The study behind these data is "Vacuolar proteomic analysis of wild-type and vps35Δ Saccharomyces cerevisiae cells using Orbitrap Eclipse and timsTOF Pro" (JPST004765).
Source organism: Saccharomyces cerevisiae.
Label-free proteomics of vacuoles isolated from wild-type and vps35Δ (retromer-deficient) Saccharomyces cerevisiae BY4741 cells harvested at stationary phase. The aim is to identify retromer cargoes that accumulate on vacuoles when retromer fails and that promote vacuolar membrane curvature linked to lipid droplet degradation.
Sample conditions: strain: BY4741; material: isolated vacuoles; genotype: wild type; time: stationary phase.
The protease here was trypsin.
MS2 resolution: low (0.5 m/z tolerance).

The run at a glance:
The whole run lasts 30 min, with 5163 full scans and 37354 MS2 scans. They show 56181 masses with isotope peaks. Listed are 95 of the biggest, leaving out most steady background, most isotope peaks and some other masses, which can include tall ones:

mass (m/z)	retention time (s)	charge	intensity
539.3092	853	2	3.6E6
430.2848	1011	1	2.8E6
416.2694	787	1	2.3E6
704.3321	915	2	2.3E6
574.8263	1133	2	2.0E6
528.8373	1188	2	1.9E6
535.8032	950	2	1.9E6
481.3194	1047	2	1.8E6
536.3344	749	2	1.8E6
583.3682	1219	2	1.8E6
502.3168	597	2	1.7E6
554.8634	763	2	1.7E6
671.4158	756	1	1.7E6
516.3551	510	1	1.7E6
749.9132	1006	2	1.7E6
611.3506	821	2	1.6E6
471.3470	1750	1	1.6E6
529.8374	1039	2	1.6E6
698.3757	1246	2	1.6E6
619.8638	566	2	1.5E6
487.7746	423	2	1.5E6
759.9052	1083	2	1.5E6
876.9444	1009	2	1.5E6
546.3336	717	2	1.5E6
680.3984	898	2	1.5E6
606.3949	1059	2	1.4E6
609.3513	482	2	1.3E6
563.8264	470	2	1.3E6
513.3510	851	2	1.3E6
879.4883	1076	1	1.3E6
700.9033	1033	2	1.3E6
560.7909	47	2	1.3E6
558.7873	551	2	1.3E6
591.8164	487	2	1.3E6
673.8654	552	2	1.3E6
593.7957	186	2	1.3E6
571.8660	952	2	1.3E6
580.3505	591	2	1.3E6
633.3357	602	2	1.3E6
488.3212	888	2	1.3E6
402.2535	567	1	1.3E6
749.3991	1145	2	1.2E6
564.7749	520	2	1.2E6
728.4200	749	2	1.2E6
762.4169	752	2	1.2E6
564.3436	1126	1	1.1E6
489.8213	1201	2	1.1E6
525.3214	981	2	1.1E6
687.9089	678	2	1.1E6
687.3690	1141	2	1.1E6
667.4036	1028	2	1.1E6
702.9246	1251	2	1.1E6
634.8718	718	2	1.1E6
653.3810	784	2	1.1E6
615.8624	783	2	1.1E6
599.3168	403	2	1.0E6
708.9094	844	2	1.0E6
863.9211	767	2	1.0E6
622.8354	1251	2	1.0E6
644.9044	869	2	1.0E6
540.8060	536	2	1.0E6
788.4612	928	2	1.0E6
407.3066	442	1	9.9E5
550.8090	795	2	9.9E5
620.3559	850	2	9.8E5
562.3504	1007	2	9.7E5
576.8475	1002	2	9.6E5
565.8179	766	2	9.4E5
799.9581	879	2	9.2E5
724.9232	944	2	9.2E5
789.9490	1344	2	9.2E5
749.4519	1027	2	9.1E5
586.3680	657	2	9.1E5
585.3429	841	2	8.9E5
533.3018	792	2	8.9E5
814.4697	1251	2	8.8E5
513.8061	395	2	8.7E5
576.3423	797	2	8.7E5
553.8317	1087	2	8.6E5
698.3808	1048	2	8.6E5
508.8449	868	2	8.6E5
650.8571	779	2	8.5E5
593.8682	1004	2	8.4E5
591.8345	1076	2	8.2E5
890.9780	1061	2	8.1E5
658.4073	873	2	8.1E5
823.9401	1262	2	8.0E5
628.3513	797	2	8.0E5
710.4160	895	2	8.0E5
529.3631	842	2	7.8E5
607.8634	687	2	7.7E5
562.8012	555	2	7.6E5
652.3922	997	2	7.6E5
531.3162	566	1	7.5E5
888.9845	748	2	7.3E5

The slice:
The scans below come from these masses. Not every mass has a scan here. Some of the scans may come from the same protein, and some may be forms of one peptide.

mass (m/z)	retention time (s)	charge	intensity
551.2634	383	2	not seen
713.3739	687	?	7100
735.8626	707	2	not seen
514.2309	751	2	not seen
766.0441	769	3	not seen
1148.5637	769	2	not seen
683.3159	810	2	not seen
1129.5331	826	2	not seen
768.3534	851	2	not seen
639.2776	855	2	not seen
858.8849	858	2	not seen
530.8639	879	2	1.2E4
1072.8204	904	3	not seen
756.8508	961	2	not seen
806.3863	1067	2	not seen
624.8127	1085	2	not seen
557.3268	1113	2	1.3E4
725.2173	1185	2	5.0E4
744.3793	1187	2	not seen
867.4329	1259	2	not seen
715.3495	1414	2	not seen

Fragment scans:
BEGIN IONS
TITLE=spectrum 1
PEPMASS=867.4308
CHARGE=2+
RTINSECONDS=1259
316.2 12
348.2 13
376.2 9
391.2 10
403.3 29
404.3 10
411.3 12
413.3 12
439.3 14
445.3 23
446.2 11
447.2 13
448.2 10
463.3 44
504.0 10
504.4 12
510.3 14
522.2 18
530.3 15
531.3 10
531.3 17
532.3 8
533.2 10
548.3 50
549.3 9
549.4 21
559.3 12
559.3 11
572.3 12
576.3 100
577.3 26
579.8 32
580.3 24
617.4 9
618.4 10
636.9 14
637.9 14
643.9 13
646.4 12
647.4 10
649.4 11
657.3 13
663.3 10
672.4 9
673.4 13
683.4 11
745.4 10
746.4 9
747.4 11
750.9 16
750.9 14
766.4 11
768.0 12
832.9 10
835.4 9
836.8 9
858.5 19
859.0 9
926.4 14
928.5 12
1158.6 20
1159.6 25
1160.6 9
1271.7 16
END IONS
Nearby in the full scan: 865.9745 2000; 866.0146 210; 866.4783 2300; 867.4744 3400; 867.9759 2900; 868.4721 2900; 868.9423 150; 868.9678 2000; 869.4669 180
Ion assignments:
| m/z | ion |
|---|---|
| 404.3 | y3 +QEK |
| 617.4 | y5 +NV |
| 746.4 | y6 +E |
| 531.3 | y9^2 +DSL |
| 1158.6 | y10 +P |
| 579.8 | y10^2 |
| 1271.7 | y11 +L |
| 348.2 | b3 +FSI |
| 463.3 | b4 +D |
| 576.3 | b5 +L |
| 673.4 | b6 +P |
| 928.5 | y8-H2O |
| 445.3 | b4-H2O |
| 548.3 | a5 |
| 858.5 | precursor-H2O^2 |
| 577.3 | b5 iso1 |
Sequences that fit:
1. FSIDLPDSLENVQEK (99%)
Source protein: GTP-binding protein RHO1 (RHO1, P06780)

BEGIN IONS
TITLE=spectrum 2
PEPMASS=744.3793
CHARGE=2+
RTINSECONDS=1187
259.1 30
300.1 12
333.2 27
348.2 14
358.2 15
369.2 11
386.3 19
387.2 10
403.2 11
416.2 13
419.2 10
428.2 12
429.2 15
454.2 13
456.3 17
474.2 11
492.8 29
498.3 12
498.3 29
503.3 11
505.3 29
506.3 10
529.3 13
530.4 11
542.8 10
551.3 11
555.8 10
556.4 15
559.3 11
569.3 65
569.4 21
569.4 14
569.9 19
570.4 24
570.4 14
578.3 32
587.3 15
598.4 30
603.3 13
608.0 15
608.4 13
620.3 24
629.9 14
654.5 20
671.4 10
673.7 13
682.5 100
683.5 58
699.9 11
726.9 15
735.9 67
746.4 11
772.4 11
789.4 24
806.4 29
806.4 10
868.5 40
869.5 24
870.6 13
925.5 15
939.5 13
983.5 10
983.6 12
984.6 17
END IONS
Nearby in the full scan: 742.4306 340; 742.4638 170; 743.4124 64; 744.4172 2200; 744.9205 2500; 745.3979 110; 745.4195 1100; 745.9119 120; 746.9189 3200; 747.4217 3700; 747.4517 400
Ion assignments:
| m/z | ion |
|---|---|
| 333.2 | y3 +GQE |
| 505.3 | y5 +TA |
| 620.3 | y6 +D |
| 806.4 | y7 +W |
| 498.3 | b4 |
| 569.3 | b5 +A |
| 682.5 | b6 +L |
| 868.5 | b7 +W |
| 983.6 | b8 +D |
| 578.3 | b10^2 +TA |
| 259.1 | y2-NH3 |
| 603.3 | y6-NH3 |
| 789.4 | y7-NH3 |
| 551.3 | b5-H2O |
| 506.3 | y5 iso1 |
| 683.5 | b6 iso1 |
| 869.5 | b7 iso1 |
Sequences that fit:
1. RVELALWDTAGQE (99%)
Source protein: GTP-binding protein RHO1 (RHO1, P06780)

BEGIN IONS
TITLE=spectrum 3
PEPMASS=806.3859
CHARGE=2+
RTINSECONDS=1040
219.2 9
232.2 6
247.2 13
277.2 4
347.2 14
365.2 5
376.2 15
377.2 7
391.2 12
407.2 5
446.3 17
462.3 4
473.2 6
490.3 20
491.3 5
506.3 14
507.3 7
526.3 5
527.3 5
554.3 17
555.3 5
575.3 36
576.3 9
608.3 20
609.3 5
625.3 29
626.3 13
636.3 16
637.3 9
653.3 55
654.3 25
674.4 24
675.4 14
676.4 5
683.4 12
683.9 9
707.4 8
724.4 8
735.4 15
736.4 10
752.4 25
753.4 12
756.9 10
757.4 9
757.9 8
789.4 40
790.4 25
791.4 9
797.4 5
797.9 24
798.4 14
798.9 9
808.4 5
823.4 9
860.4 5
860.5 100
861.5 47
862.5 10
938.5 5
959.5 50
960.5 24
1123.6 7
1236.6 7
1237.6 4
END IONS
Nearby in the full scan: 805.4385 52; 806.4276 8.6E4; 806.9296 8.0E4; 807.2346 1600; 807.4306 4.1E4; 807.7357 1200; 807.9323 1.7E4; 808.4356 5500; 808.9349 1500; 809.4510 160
Ion assignments:
| m/z | ion |
|---|---|
| 232.2 | y2 +GR |
| 347.2 | y3 +D |
| 446.3 | y4 +V |
| 575.3 | y5 +E |
| 674.4 | y6 +V |
| 789.4 | y7 +D |
| 860.5 | y8 +A |
| 959.5 | y9 +V |
| 1236.6 | y11 +NY |
| 683.4 | y12^2 +E |
| 756.9 | y13^2 +F |
| 247.2 | b2 +VF |
| 376.2 | b3 +E |
| 490.3 | b4 +N |
| 653.3 | b5 +Y |
| 752.4 | b6 +V |
| 823.4 | b7 +A |
| 938.5 | b8 +D |
| 473.2 | b4-NH3 |
| 636.3 | b5-NH3 |
| 735.4 | b6-NH3 |
| 219.2 | a2 |
| 462.3 | a4 |
| 625.3 | a5 |
| 724.4 | a6 |
| 797.4 | precursor-H2O^2 |
| 491.3 | b4 iso1 |
| 576.3 | y5 iso1 |
| 654.3 | b5 iso1 |
| 675.4 | y6 iso1 |
| 736.4 | b6-NH3 iso1 |
| 753.4 | b6 iso1 |
| 790.4 | y7 iso1 |
| 861.5 | y8 iso1 |
| 960.5 | y9 iso1 |
Sequences that fit:
1. VFENYVADVEVDGR (99%)
Source protein: GTP-binding protein RHO1 (RHO1, P06780)

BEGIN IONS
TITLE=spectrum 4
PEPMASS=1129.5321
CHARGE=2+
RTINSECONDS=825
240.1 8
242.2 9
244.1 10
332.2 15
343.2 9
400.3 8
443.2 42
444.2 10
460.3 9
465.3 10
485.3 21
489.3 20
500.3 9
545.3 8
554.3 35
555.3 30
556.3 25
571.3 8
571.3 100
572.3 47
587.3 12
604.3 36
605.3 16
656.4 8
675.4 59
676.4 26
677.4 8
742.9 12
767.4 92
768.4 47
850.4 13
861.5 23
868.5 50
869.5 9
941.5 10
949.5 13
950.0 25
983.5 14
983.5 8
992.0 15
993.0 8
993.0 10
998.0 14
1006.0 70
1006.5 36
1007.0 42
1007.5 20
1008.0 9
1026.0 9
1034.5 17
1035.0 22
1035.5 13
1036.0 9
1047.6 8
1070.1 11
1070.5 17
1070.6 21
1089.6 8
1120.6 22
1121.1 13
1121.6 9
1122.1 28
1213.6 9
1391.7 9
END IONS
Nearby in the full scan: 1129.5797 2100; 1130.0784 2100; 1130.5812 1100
Ion assignments:
| m/z | ion |
|---|---|
| 489.3 | y5 |
| 604.3 | y6 +D |
| 675.4 | y7 +A |
| 861.5 | y9 +SV |
| 443.2 | b4 |
| 571.3 | b5 +Q |
| 767.4 | b7 +PV |
| 868.5 | b8 +T |
| 343.2 | y4-H2O |
| 587.3 | y6-NH3 |
| 240.1 | b2-H2O |
| 554.3 | b5-NH3 |
| 850.4 | b8-H2O |
| 1120.6 | precursor-H2O^2 |
| 444.2 | b4 iso1 |
| 572.3 | b5 iso1 |
| 605.3 | y6 iso1 |
| 676.4 | y7 iso1 |
| 768.4 | b7 iso1 |
| 869.5 | b8 iso1 |
Sequences that fit:
1. QEGQQPVTSQEGQSVADQIGAT (90%)
Source protein: GTP-binding protein RHO1 (RHO1, P06780)

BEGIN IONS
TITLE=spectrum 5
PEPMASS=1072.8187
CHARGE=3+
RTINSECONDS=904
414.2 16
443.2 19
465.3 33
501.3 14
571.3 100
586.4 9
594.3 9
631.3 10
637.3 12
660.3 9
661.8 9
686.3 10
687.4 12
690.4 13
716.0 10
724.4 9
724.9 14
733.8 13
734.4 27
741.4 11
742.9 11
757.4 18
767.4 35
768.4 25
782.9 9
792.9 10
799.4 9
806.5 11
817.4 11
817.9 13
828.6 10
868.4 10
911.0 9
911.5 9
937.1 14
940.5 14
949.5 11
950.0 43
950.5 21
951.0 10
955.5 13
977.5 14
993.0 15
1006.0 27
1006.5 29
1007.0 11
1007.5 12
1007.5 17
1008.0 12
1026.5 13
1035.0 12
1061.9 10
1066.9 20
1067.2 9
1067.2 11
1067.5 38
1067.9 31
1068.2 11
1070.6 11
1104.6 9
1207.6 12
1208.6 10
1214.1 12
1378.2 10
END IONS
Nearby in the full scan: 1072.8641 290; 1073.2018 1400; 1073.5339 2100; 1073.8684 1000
Against scan 4, the neutral mass is about 958.38 Da heavier. The peaks in common include that scan's b4, b5, b7 and b8.
Ion assignments:
| m/z | ion |
|---|---|
| 465.3 | y4 |
| 594.3 | y5 +E |
| 757.4 | y6 +Y |
| 977.5 | y8 +GY |
| 660.3 | y12^2 |
| 724.4 | y13^2 +Q |
| 817.4 | y15^2 +AD |
| 1067.5 | y20^2 |
| 443.2 | b4 |
| 571.3 | b5 +Q |
| 767.4 | b7 +PV |
| 868.4 | b8 +T |
| 955.5 | b9 +S |
| 949.5 | b18^2 |
| 1006.0 | b19^2 +I |
| 940.5 | b18-H2O^2 |
Sequences that fit:
1. QEGQQPVTSQEGQSVADQIGATGYYEC[Carbamidomethyl]SAK (90%)
Source protein: GTP-binding protein RHO1 (RHO1, P06780)

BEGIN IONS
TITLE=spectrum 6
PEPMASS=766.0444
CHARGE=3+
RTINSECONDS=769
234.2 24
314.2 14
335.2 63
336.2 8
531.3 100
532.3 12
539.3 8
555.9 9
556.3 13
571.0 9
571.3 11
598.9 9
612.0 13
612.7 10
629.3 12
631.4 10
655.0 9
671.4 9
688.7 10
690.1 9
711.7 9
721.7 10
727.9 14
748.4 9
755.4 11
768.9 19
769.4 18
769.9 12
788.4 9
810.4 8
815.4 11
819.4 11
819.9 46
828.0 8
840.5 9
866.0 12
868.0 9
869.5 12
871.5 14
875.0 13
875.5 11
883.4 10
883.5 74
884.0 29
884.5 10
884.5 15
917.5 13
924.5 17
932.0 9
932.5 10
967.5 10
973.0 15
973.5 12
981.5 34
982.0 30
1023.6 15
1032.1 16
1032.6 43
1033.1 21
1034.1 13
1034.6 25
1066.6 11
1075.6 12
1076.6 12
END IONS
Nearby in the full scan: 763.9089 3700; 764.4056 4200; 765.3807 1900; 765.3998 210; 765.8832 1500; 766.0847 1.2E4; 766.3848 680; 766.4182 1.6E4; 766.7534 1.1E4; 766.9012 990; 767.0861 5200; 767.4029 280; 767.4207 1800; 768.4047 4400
Ion assignments:
| m/z | ion |
|---|---|
| 234.2 | y2 +SQ |
| 335.2 | y3 +T |
| 531.3 | y5 +PV |
| 973.5 | y9 |
| 629.3 | y11^2 +RQ |
| 556.3 | b5 |
| 755.4 | b13^2 |
| 819.4 | b14^2 +Q |
| 883.5 | b15^2 +Q |
| 932.0 | b16^2 +P |
| 981.5 | b17^2 +V |
| 1032.1 | b18^2 +T |
| 1075.6 | b19^2 +S |
| 769.4 | y7-H2O |
| 532.3 | y5 iso1 |
Sequences that fit:
1. NDPQTIEQLRQEGQQPVTSQ (99%)
Source protein: GTP-binding protein RHO1 (RHO1, P06780)

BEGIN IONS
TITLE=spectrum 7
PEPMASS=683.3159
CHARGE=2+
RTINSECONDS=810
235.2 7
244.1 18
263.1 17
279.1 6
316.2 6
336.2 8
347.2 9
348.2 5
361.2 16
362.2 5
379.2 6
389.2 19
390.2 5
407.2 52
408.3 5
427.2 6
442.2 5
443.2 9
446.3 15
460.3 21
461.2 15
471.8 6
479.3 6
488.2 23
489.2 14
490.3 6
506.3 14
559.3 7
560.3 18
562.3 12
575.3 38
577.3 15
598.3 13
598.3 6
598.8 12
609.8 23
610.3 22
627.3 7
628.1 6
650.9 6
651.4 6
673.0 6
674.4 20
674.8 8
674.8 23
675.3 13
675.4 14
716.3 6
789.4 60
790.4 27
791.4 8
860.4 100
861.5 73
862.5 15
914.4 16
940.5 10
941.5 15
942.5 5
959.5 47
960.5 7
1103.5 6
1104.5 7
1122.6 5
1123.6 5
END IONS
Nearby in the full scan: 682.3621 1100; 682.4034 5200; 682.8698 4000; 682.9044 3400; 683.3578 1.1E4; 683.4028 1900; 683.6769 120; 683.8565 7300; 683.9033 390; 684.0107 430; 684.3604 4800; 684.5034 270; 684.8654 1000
Relative to scan 3, this peptide measures about 246.14 Da lighter. Shared peaks include scan 3's y3, y4, y5, y7, y8 and y9. Shifted by that mass: scan 3's b4 to 244.1 (b2 here), b5 to 407.2 (b3 here), b6 to 506.3 (b4 here), b7 to 577.3 (b5 here).
Ion assignments:
| m/z | ion |
|---|---|
| 347.2 | y3 +DGR |
| 446.3 | y4 +V |
| 575.3 | y5 +E |
| 789.4 | y7 +DV |
| 860.4 | y8 +A |
| 959.5 | y9 +V |
| 1122.6 | y10 +Y |
| 244.1 | b2 +EN |
| 407.2 | b3 +Y |
| 506.3 | b4 +V |
| 577.3 | b5 +A |
| 791.4 | b7 +DV |
| 941.5 | y9-H2O |
| 1104.5 | y10-H2O |
| 609.8 | y11-H2O^2 |
| 389.2 | b3-H2O |
| 488.2 | b4-H2O |
| 559.3 | b5-H2O |
| 560.3 | b5-NH3 |
| 379.2 | a3 |
| 408.3 | b3 iso1 |
| 790.4 | y7 iso1 |
| 960.5 | y9 iso1 |
Sequences that fit:
1. ENYVADVEVDGR (99%)
Source protein: GTP-binding protein RHO1 (RHO1, P06780)

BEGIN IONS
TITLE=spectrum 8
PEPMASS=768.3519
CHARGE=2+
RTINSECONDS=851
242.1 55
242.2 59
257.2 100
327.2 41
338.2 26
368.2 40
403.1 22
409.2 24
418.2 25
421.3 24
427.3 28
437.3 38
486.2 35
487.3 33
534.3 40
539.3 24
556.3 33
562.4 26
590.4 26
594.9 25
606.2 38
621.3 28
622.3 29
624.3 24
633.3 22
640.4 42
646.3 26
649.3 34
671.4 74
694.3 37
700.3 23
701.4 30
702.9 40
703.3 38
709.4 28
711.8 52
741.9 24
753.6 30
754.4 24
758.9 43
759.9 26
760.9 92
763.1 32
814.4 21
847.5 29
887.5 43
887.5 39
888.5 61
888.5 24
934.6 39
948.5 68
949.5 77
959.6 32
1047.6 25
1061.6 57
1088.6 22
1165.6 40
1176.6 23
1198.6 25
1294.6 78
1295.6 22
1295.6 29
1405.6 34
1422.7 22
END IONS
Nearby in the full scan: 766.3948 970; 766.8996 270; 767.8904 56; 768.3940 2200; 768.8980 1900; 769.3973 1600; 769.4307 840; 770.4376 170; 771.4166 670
Ion assignments:
| m/z | ion |
|---|---|
| 338.2 | y2 +YR |
| 437.3 | y3 +V |
| 671.4 | y5 +YA |
| 887.5 | y7 +SE |
| 1165.6 | y9 +DY |
| 1294.6 | y10 +E |
| 1422.7 | y11 +Q |
| 711.8 | y11^2 |
| 242.2 | b2 +LQ |
| 486.2 | b4 +ED |
| 649.3 | b5 +Y |
| 1198.6 | b10 |
| 847.5 | b7-H2O |
| 621.3 | a5 |
| 1295.6 | y10 iso1 |
Sequences that fit:
1. LQEDYSEYAVYR (99%)
Source protein: Inactive metallocarboxypeptidase ECM14 (ECM14, P38836)

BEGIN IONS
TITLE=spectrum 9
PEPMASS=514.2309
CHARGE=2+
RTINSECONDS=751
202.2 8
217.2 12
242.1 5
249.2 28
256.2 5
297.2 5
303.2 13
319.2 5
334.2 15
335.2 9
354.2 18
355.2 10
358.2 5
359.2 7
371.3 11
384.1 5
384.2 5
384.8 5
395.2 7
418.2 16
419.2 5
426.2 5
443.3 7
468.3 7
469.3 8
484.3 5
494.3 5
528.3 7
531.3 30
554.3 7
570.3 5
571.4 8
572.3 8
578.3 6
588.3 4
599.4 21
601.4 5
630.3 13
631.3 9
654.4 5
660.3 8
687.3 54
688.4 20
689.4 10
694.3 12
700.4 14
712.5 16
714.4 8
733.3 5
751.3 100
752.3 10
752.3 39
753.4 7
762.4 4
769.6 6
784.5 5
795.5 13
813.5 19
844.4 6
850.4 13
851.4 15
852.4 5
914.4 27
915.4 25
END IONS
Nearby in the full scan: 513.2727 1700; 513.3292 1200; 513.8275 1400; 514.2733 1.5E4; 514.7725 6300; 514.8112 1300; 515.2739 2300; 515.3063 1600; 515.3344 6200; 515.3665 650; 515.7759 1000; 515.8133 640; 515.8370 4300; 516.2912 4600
Ion assignments:
| m/z | ion |
|---|---|
| 303.2 | y2 +M[Oxidation]H |
| 418.2 | y3 +D |
| 531.3 | y4 +I |
| 694.3 | y5 +Y |
| 751.3 | y6 +G |
| 914.4 | y7 +Y |
| 334.2 | b3 +IYG |
| 733.3 | y6-H2O |
| 249.2 | a2 |
| 469.3 | a4 |
| 844.4 | a7 |
| 419.2 | y3 iso1 |
| 752.3 | y6 iso1 |
Sequences that fit:
1. IYGYIDM[Oxidation]H (99%)
Source protein: Inactive metallocarboxypeptidase ECM14 (ECM14, P38836)

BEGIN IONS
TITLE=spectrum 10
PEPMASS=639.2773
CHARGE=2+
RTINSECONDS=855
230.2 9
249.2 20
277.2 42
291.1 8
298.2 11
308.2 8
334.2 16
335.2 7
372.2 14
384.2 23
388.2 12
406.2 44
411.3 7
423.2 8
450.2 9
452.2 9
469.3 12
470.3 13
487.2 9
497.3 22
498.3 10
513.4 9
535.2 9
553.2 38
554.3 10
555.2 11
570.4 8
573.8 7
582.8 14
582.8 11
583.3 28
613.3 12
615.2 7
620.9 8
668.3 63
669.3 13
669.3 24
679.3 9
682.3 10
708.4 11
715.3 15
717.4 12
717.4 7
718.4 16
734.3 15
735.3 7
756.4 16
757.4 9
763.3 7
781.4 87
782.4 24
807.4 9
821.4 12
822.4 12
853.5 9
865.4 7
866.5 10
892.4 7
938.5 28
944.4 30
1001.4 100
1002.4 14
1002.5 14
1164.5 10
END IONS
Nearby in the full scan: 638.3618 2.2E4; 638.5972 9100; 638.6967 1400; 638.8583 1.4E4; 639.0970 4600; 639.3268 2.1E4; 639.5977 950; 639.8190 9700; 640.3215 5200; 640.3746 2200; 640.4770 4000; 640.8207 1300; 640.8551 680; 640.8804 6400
Against scan 9, the neutral mass is about 250.09 Da heavier. The peaks in common include that scan's b3. Moved by the same mass: that scan's y2 to 553.2 (y4 here), y3 to 668.3 (y5 here), y4 to 781.4 (y6 here), y5 to 944.4 (y7 here), y6 to 1001.4 (y8 here).
Ion assignments:
| m/z | ion |
|---|---|
| 406.2 | y3 +HSY |
| 553.2 | y4 +M[Oxidation] |
| 668.3 | y5 +D |
| 781.4 | y6 +I |
| 944.4 | y7 +Y |
| 1001.4 | y8 +G |
| 1164.5 | y9 +Y |
| 582.8 | y9^2 |
| 277.2 | b2 +IY |
| 334.2 | b3 +G |
| 497.3 | b4 +Y |
| 388.2 | y3-H2O |
| 535.2 | y4-H2O |
| 763.3 | y6-H2O |
| 573.8 | y9-H2O^2 |
| 249.2 | a2 |
| 469.3 | a4 |
| 498.3 | b4 iso1 |
| 554.3 | y4 iso1 |
| 669.3 | y5 iso1 |
| 782.4 | y6 iso1 |
| 1002.4 | y8 iso1 |
Sequences that fit:
1. IYGYIDM[Oxidation]HSY (99%)
Source protein: Inactive metallocarboxypeptidase ECM14 (ECM14, P38836)

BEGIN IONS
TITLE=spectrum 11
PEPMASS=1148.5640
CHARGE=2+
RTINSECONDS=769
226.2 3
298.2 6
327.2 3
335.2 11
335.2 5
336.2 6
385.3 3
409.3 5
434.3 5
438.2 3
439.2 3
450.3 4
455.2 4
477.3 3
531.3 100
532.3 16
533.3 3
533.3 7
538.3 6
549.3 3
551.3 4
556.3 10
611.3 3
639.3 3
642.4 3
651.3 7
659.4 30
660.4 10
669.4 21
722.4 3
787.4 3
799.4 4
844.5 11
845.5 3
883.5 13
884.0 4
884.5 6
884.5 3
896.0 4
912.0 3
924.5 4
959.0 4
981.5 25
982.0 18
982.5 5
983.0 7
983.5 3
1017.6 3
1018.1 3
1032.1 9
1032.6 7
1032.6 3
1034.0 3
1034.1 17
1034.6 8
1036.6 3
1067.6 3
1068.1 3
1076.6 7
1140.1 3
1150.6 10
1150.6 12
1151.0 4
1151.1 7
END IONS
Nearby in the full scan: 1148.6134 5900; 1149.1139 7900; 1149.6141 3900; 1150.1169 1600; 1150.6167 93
The same neutral mass as scan 6, in a different charge state and at about the same time. Recurring here: scan 6's b5, b15^2, b17^2, b18^2, y3 and y5.
Ion assignments:
| m/z | ion |
|---|---|
| 335.2 | y3 +TSQ |
| 434.3 | y4 +V |
| 531.3 | y5 +P |
| 659.4 | y6 +Q |
| 787.4 | y7 +Q |
| 844.5 | y8 +G |
| 1034.1 | y18^2 |
| 327.2 | b3 +NDP |
| 455.2 | b4 +Q |
| 556.3 | b5 +T |
| 669.4 | b6 +I |
| 883.5 | b15^2 |
| 981.5 | b17^2 +PV |
| 1032.1 | b18^2 +T |
| 642.4 | y6-NH3 |
| 438.2 | b4-NH3 |
| 538.3 | b5-H2O |
| 651.3 | b6-H2O |
| 532.3 | y5 iso1 |
| 660.4 | y6 iso1 |
| 845.5 | y8 iso1 |
Sequences that fit:
1. NDPQTIEQLRQEGQQPVTSQ (99%)
Source protein: GTP-binding protein RHO1 (RHO1, P06780)

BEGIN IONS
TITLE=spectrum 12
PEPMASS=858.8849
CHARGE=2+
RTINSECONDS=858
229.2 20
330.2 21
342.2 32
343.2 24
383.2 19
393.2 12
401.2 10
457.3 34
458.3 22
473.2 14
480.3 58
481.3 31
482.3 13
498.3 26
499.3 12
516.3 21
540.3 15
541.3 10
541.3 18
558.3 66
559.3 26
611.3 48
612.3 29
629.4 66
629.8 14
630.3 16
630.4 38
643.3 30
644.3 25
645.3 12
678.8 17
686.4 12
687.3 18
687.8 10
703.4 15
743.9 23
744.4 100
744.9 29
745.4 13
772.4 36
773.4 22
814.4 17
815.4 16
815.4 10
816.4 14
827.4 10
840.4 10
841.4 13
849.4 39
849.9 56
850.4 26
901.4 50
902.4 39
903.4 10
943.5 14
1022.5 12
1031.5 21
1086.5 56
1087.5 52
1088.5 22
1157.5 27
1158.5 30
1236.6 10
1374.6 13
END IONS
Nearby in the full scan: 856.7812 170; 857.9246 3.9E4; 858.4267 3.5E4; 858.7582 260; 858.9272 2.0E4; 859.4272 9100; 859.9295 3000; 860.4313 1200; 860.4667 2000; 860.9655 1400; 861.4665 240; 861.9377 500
Ion assignments:
| m/z | ion |
|---|---|
| 901.4 | y9 |
| 1374.6 | y13 |
| 687.8 | y13^2 |
| 744.9 | y14^2 +N |
| 229.2 | b2 +NN |
| 687.3 | a6 |
| 849.9 | precursor-H2O^2 |
Sequences that fit:
1. NNNDEQTADAGKTIEP (50%)
Source protein: Binder of USO1 and GRH1 protein 1 (BUG1, Q12191), if the peptide is right

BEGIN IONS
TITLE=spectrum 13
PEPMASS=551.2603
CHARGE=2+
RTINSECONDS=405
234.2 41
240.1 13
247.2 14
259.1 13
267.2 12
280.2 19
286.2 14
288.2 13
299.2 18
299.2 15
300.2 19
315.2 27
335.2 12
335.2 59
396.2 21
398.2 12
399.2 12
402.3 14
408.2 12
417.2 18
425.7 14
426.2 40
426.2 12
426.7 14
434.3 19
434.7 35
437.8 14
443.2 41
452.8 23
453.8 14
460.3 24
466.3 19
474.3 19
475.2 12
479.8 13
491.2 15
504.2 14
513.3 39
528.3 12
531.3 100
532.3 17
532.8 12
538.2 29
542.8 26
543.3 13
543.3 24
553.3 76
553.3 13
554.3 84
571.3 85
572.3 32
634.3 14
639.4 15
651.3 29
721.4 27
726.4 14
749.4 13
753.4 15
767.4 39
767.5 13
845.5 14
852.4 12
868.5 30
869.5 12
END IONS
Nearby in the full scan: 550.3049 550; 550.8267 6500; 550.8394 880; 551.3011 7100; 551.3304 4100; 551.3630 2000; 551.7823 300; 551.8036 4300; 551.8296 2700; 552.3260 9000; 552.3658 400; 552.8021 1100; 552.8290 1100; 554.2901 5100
Compared with scan 4, the neutral mass is about 1156.54 Da lighter. The peaks in common include that scan's b4, b5, b7 and b8.
Ion assignments:
| m/z | ion |
|---|---|
| 234.2 | y2 +SQ |
| 335.2 | y3 +T |
| 434.3 | y4 +V |
| 531.3 | y5 +P |
| 315.2 | b3 +QEG |
| 443.2 | b4 +Q |
| 571.3 | b5 +Q |
| 767.4 | b7 +PV |
| 868.5 | b8 +T |
| 417.2 | y4-NH3 |
| 240.1 | b2-H2O |
| 426.2 | b4-NH3 |
| 553.3 | b5-H2O |
| 554.3 | b5-NH3 |
| 651.3 | b6-NH3 |
| 749.4 | b7-H2O |
| 532.3 | y5 iso1 |
| 572.3 | b5 iso1 |
| 869.5 | b8 iso1 |
Sequences that fit:
1. QEGQQPVTSQ (99%)
Source protein: GTP-binding protein RHO1 (RHO1, P06780)

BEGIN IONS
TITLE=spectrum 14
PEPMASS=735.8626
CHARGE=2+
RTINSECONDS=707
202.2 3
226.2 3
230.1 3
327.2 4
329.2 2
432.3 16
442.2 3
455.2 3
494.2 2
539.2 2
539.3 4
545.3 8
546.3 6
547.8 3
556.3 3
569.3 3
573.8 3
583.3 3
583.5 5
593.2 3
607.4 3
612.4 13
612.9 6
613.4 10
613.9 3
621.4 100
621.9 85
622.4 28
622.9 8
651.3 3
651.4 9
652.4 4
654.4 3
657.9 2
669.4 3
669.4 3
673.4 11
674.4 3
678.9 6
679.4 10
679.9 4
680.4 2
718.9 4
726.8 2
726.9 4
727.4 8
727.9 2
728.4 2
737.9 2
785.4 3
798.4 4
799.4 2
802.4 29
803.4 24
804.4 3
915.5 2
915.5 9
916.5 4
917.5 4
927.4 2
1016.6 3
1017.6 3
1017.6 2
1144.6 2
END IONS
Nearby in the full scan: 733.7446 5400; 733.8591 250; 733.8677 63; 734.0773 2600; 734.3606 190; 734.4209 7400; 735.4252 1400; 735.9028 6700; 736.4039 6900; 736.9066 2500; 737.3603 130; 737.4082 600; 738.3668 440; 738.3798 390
Against scan 11, this peptide measures about 825.40 Da lighter. Recurring here: that scan's b3, b4, b5 and b6. Moved by the same mass, divided by the ion's charge: scan 11's y18^2 to 621.4 (y10^2 here).
Ion assignments:
| m/z | ion |
|---|---|
| 432.3 | y3 +RQE |
| 545.3 | y4 +L |
| 673.4 | y5 +Q |
| 802.4 | y6 +E |
| 915.5 | y7 +I |
| 1016.6 | y8 +T |
| 1144.6 | y9 +Q |
| 621.4 | y10^2 +P |
| 678.9 | y11^2 +D |
| 230.1 | b2 +ND |
| 327.2 | b3 +P |
| 455.2 | b4 +Q |
| 556.3 | b5 +T |
| 669.4 | b6 +I |
| 798.4 | b7 +E |
| 785.4 | y6-NH3 |
| 612.4 | y10-H2O^2 |
| 539.3 | b5-NH3 |
| 651.4 | b6-H2O |
| 202.2 | a2 |
| 726.9 | precursor-H2O^2 |
| 674.4 | y5 iso1 |
| 799.4 | b7 iso1 |
| 916.5 | y7 iso1 |
Sequences that fit:
1. NDPQTIEQLRQE (99%)
Source protein: GTP-binding protein RHO1 (RHO1, P06780)

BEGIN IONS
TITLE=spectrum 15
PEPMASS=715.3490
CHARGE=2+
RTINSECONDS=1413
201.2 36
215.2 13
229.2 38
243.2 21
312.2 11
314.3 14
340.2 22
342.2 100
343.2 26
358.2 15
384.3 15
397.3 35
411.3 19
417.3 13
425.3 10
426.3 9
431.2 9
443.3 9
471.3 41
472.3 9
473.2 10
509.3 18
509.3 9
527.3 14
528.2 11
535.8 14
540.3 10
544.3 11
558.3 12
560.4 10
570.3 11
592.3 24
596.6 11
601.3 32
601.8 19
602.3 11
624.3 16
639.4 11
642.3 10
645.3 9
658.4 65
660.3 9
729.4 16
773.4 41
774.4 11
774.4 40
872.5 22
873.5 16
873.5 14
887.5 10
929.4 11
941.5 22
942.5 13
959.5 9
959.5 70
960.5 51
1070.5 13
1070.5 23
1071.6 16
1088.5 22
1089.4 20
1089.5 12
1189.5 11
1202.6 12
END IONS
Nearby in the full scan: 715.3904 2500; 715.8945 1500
Ion assignments:
| m/z | ion |
|---|---|
| 340.2 | y3 +HAL |
| 397.3 | y4 +G |
| 544.3 | y5 +F |
| 658.4 | y6 +N |
| 773.4 | y7 +D |
| 872.5 | y8 +V |
| 959.5 | y9 +S |
| 1088.5 | y10 +E |
| 601.3 | y11^2 +L |
| 229.2 | b2 +DL |
| 342.2 | b3 +L |
| 471.3 | b4 +E |
| 558.3 | b5 +S |
| 941.5 | y9-H2O |
| 1070.5 | y10-H2O |
| 540.3 | b5-H2O |
| 639.4 | b6-H2O |
| 201.2 | a2 |
| 314.3 | a3 |
| 443.3 | a4 |
| 472.3 | b4 iso1 |
| 774.4 | y7 iso1 |
| 960.5 | y9 iso1 |
Sequences that fit:
1. DLLESVDNFGHAL (99%)
Source protein: GrpE protein homolog, mitochondrial (MGE1, P38523)

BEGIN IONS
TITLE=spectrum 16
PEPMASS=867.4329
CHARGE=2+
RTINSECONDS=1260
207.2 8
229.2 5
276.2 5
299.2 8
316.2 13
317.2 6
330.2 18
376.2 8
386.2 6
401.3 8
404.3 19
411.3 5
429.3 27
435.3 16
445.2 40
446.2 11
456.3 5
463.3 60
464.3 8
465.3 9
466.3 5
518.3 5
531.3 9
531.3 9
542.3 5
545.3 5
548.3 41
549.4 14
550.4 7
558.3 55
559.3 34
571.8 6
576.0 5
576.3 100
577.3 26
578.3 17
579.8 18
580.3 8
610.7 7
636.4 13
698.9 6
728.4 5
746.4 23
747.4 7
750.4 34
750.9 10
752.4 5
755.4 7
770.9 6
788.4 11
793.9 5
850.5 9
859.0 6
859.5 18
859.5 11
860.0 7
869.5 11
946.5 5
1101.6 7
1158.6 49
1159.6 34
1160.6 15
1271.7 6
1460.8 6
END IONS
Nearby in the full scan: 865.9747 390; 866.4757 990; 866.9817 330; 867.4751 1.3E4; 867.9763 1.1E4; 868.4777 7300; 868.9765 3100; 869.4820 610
The same precursor as scan 1 and at about the same time. The peaks in common include scan 1's b4, b5, y3, y6, y9^2, y10, y10^2 and y11.
Ion assignments:
| m/z | ion |
|---|---|
| 276.2 | y2 +EK |
| 404.3 | y3 +Q |
| 746.4 | y6 +ENV |
| 859.5 | y7 +L |
| 946.5 | y8 +S |
| 531.3 | y9^2 +D |
| 1158.6 | y10 +P |
| 579.8 | y10^2 |
| 1271.7 | y11 +L |
| 636.4 | y11^2 |
| 750.4 | y13^2 +ID |
| 793.9 | y14^2 +S |
| 463.3 | b4 |
| 576.3 | b5 +L |
| 788.4 | b7 +PD |
| 386.2 | y3-H2O |
| 728.4 | y6-H2O |
| 330.2 | b3-H2O |
| 445.2 | b4-H2O |
| 558.3 | b5-H2O |
| 207.2 | a2 |
| 435.3 | a4 |
| 548.3 | a5 |
| 446.2 | b4-H2O iso1 |
| 464.3 | b4 iso1 |
| 577.3 | b5 iso1 |
| 747.4 | y6 iso1 |
| 1159.6 | y10 iso1 |
Sequences that fit:
1. FSIDLPDSLENVQEK (99%)
Source protein: GTP-binding protein RHO1 (RHO1, P06780)

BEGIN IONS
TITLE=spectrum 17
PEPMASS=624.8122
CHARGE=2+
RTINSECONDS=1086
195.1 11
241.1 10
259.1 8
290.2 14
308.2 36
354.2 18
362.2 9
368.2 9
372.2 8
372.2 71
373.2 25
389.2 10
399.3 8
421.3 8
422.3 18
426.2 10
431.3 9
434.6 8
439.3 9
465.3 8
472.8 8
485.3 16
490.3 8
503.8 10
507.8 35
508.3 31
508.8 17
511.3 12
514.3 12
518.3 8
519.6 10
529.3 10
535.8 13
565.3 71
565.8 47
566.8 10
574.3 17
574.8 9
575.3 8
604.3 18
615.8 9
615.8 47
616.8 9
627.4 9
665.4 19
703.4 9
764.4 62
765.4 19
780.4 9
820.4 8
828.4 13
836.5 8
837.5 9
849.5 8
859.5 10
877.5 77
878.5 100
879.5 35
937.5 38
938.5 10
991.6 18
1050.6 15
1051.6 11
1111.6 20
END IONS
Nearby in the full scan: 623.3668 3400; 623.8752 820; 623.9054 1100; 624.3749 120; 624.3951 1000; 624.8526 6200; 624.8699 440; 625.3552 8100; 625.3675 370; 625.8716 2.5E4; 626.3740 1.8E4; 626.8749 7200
Ion assignments:
| m/z | ion |
|---|---|
| 372.2 | y3 +HDT |
| 485.3 | y4 +I |
| 828.4 | y7 +EDV |
| 1111.6 | y10 +GIL |
| 195.1 | b2 +HG |
| 308.2 | b3 +I |
| 421.3 | b4 +L |
| 665.4 | b6 +ED |
| 764.4 | b7 +V |
| 877.5 | b8 +I |
| 439.3 | b8^2 |
| 507.8 | b9^2 +H |
| 565.3 | b10^2 +D |
| 354.2 | y3-H2O |
| 290.2 | b3-H2O |
| 859.5 | b8-H2O |
| 849.5 | a8 |
| 615.8 | precursor-H2O^2 |
| 373.2 | y3 iso1 |
| 765.4 | b7 iso1 |
Sequences that fit:
1. HGILEDVIHDT (99%)
Source protein: Carboxypeptidase Y inhibitor (TFS1, P14306)

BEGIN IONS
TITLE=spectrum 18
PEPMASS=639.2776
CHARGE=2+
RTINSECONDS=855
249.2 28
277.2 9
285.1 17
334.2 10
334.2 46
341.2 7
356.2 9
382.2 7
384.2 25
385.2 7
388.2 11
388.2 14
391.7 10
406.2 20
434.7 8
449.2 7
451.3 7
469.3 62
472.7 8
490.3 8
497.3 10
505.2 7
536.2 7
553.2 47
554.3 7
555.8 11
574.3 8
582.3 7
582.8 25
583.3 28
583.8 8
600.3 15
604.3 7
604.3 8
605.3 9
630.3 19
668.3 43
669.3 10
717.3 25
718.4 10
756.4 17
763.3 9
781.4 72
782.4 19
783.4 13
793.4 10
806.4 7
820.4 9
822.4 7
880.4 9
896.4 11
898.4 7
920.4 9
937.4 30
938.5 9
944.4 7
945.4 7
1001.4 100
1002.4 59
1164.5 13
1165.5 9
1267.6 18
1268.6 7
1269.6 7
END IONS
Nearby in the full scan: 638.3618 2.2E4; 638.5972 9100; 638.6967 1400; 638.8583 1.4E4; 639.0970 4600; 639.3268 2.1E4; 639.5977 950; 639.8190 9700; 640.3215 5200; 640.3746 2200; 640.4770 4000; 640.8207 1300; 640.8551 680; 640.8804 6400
Same precursor as scan 10 and at about the same time. The peaks in common include scan 10's y3, y4, y5, y6, y7, y8, y9 and y9^2.
Ion assignments:
| m/z | ion |
|---|---|
| 406.2 | y3 +HSY |
| 553.2 | y4 +M[Oxidation] |
| 668.3 | y5 +D |
| 781.4 | y6 +I |
| 944.4 | y7 +Y |
| 472.7 | y7^2 |
| 1001.4 | y8 +G |
| 1164.5 | y9 +Y |
| 582.8 | y9^2 |
| 277.2 | b2 +IY |
| 334.2 | b3 +G |
| 497.3 | b4 +Y |
| 505.2 | b8^2 |
| 388.2 | y3-H2O |
| 536.2 | y4-NH3 |
| 763.3 | y6-H2O |
| 382.2 | y6-H2O^2 |
| 249.2 | a2 |
| 469.3 | a4 |
| 630.3 | precursor-H2O^2 |
| 554.3 | y4 iso1 |
| 669.3 | y5 iso1 |
| 782.4 | y6 iso1 |
| 1002.4 | y8 iso1 |
| 1165.5 | y9 iso1 |
Sequences that fit:
1. IYGYIDM[Oxidation]HSY (99%)
Source protein: Inactive metallocarboxypeptidase ECM14 (ECM14, P38836)

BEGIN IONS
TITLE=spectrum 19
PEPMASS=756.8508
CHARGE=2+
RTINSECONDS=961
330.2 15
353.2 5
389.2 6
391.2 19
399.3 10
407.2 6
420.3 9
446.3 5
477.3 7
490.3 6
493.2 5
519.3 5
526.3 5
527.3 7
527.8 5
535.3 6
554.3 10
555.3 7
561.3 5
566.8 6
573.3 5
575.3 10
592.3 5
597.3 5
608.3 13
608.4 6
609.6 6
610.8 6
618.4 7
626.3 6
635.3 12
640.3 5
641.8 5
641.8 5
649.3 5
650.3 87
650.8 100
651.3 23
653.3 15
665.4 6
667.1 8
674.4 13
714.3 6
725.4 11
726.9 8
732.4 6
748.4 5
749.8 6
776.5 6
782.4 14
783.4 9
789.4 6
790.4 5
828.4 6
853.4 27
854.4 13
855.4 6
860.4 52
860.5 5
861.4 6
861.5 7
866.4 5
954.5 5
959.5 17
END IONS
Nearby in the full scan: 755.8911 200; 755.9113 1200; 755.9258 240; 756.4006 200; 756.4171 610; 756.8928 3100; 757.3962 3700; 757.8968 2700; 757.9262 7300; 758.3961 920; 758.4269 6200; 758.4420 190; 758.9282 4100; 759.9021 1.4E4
Relative to scan 3, this peptide measures about 99.07 Da lighter. Recurring here: that scan's y4, y5, y6, y7, y8 and y9. Shifted by that mass: that scan's b4 to 391.2 (b3 here), b5 to 554.3 (b4 here), b6 to 653.3 (b5 here).
Ion assignments:
| m/z | ion |
|---|---|
| 446.3 | y4 |
| 575.3 | y5 +E |
| 674.4 | y6 +V |
| 789.4 | y7 +D |
| 860.4 | y8 +A |
| 959.5 | y9 +V |
| 391.2 | b3 +FEN |
| 554.3 | b4 +Y |
| 653.3 | b5 +V |
| 330.2 | y3-NH3 |
| 635.3 | b5-H2O |
| 526.3 | a4 |
Sequences that fit:
1. FENYVADVEVDGR (99%)
Source protein: GTP-binding protein RHO1 (RHO1, P06780)

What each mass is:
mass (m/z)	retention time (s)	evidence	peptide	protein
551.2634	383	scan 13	QEGQQPVTSQ	RHO1
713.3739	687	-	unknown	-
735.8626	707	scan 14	NDPQTIEQLRQE	RHO1
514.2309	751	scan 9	IYGYIDM[Oxidation]H	ECM14
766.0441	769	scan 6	NDPQTIEQLRQEGQQPVTSQ	RHO1
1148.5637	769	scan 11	NDPQTIEQLRQEGQQPVTSQ	RHO1
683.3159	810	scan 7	ENYVADVEVDGR	RHO1
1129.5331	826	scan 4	QEGQQPVTSQEGQSVADQIGAT	RHO1
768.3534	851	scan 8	LQEDYSEYAVYR	ECM14
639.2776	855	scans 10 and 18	IYGYIDM[Oxidation]HSY	ECM14
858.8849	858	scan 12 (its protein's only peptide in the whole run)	NNNDEQTADAGKTIEP (uncertain)	BUG1, if the peptide is right (rests on one peptide)
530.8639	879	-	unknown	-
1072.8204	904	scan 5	QEGQQPVTSQEGQSVADQIGATGYYEC[Carbamidomethyl]SAK	RHO1
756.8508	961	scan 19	FENYVADVEVDGR	RHO1
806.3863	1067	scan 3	VFENYVADVEVDGR	RHO1
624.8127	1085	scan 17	HGILEDVIHDT	TFS1
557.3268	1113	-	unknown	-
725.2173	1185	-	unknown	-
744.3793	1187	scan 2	RVELALWDTAGQE	RHO1
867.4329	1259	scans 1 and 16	FSIDLPDSLENVQEK	RHO1
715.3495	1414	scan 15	DLLESVDNFGHAL	MGE1

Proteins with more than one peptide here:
- Scans 1, 2, 3, 4, 5, 6, 7, 11, 13, 14, 16 and 19: 10 peptides of GTP-binding protein RHO1 (RHO1, P06780). These scans cover residues 43-69, 89-103 and 128-167 of its 209 residues.
- Scans 8, 9, 10 and 18: 3 peptides of Inactive metallocarboxypeptidase ECM14 (ECM14, P38836). These scans cover residues 25-36 and 303-312 of its 430 residues.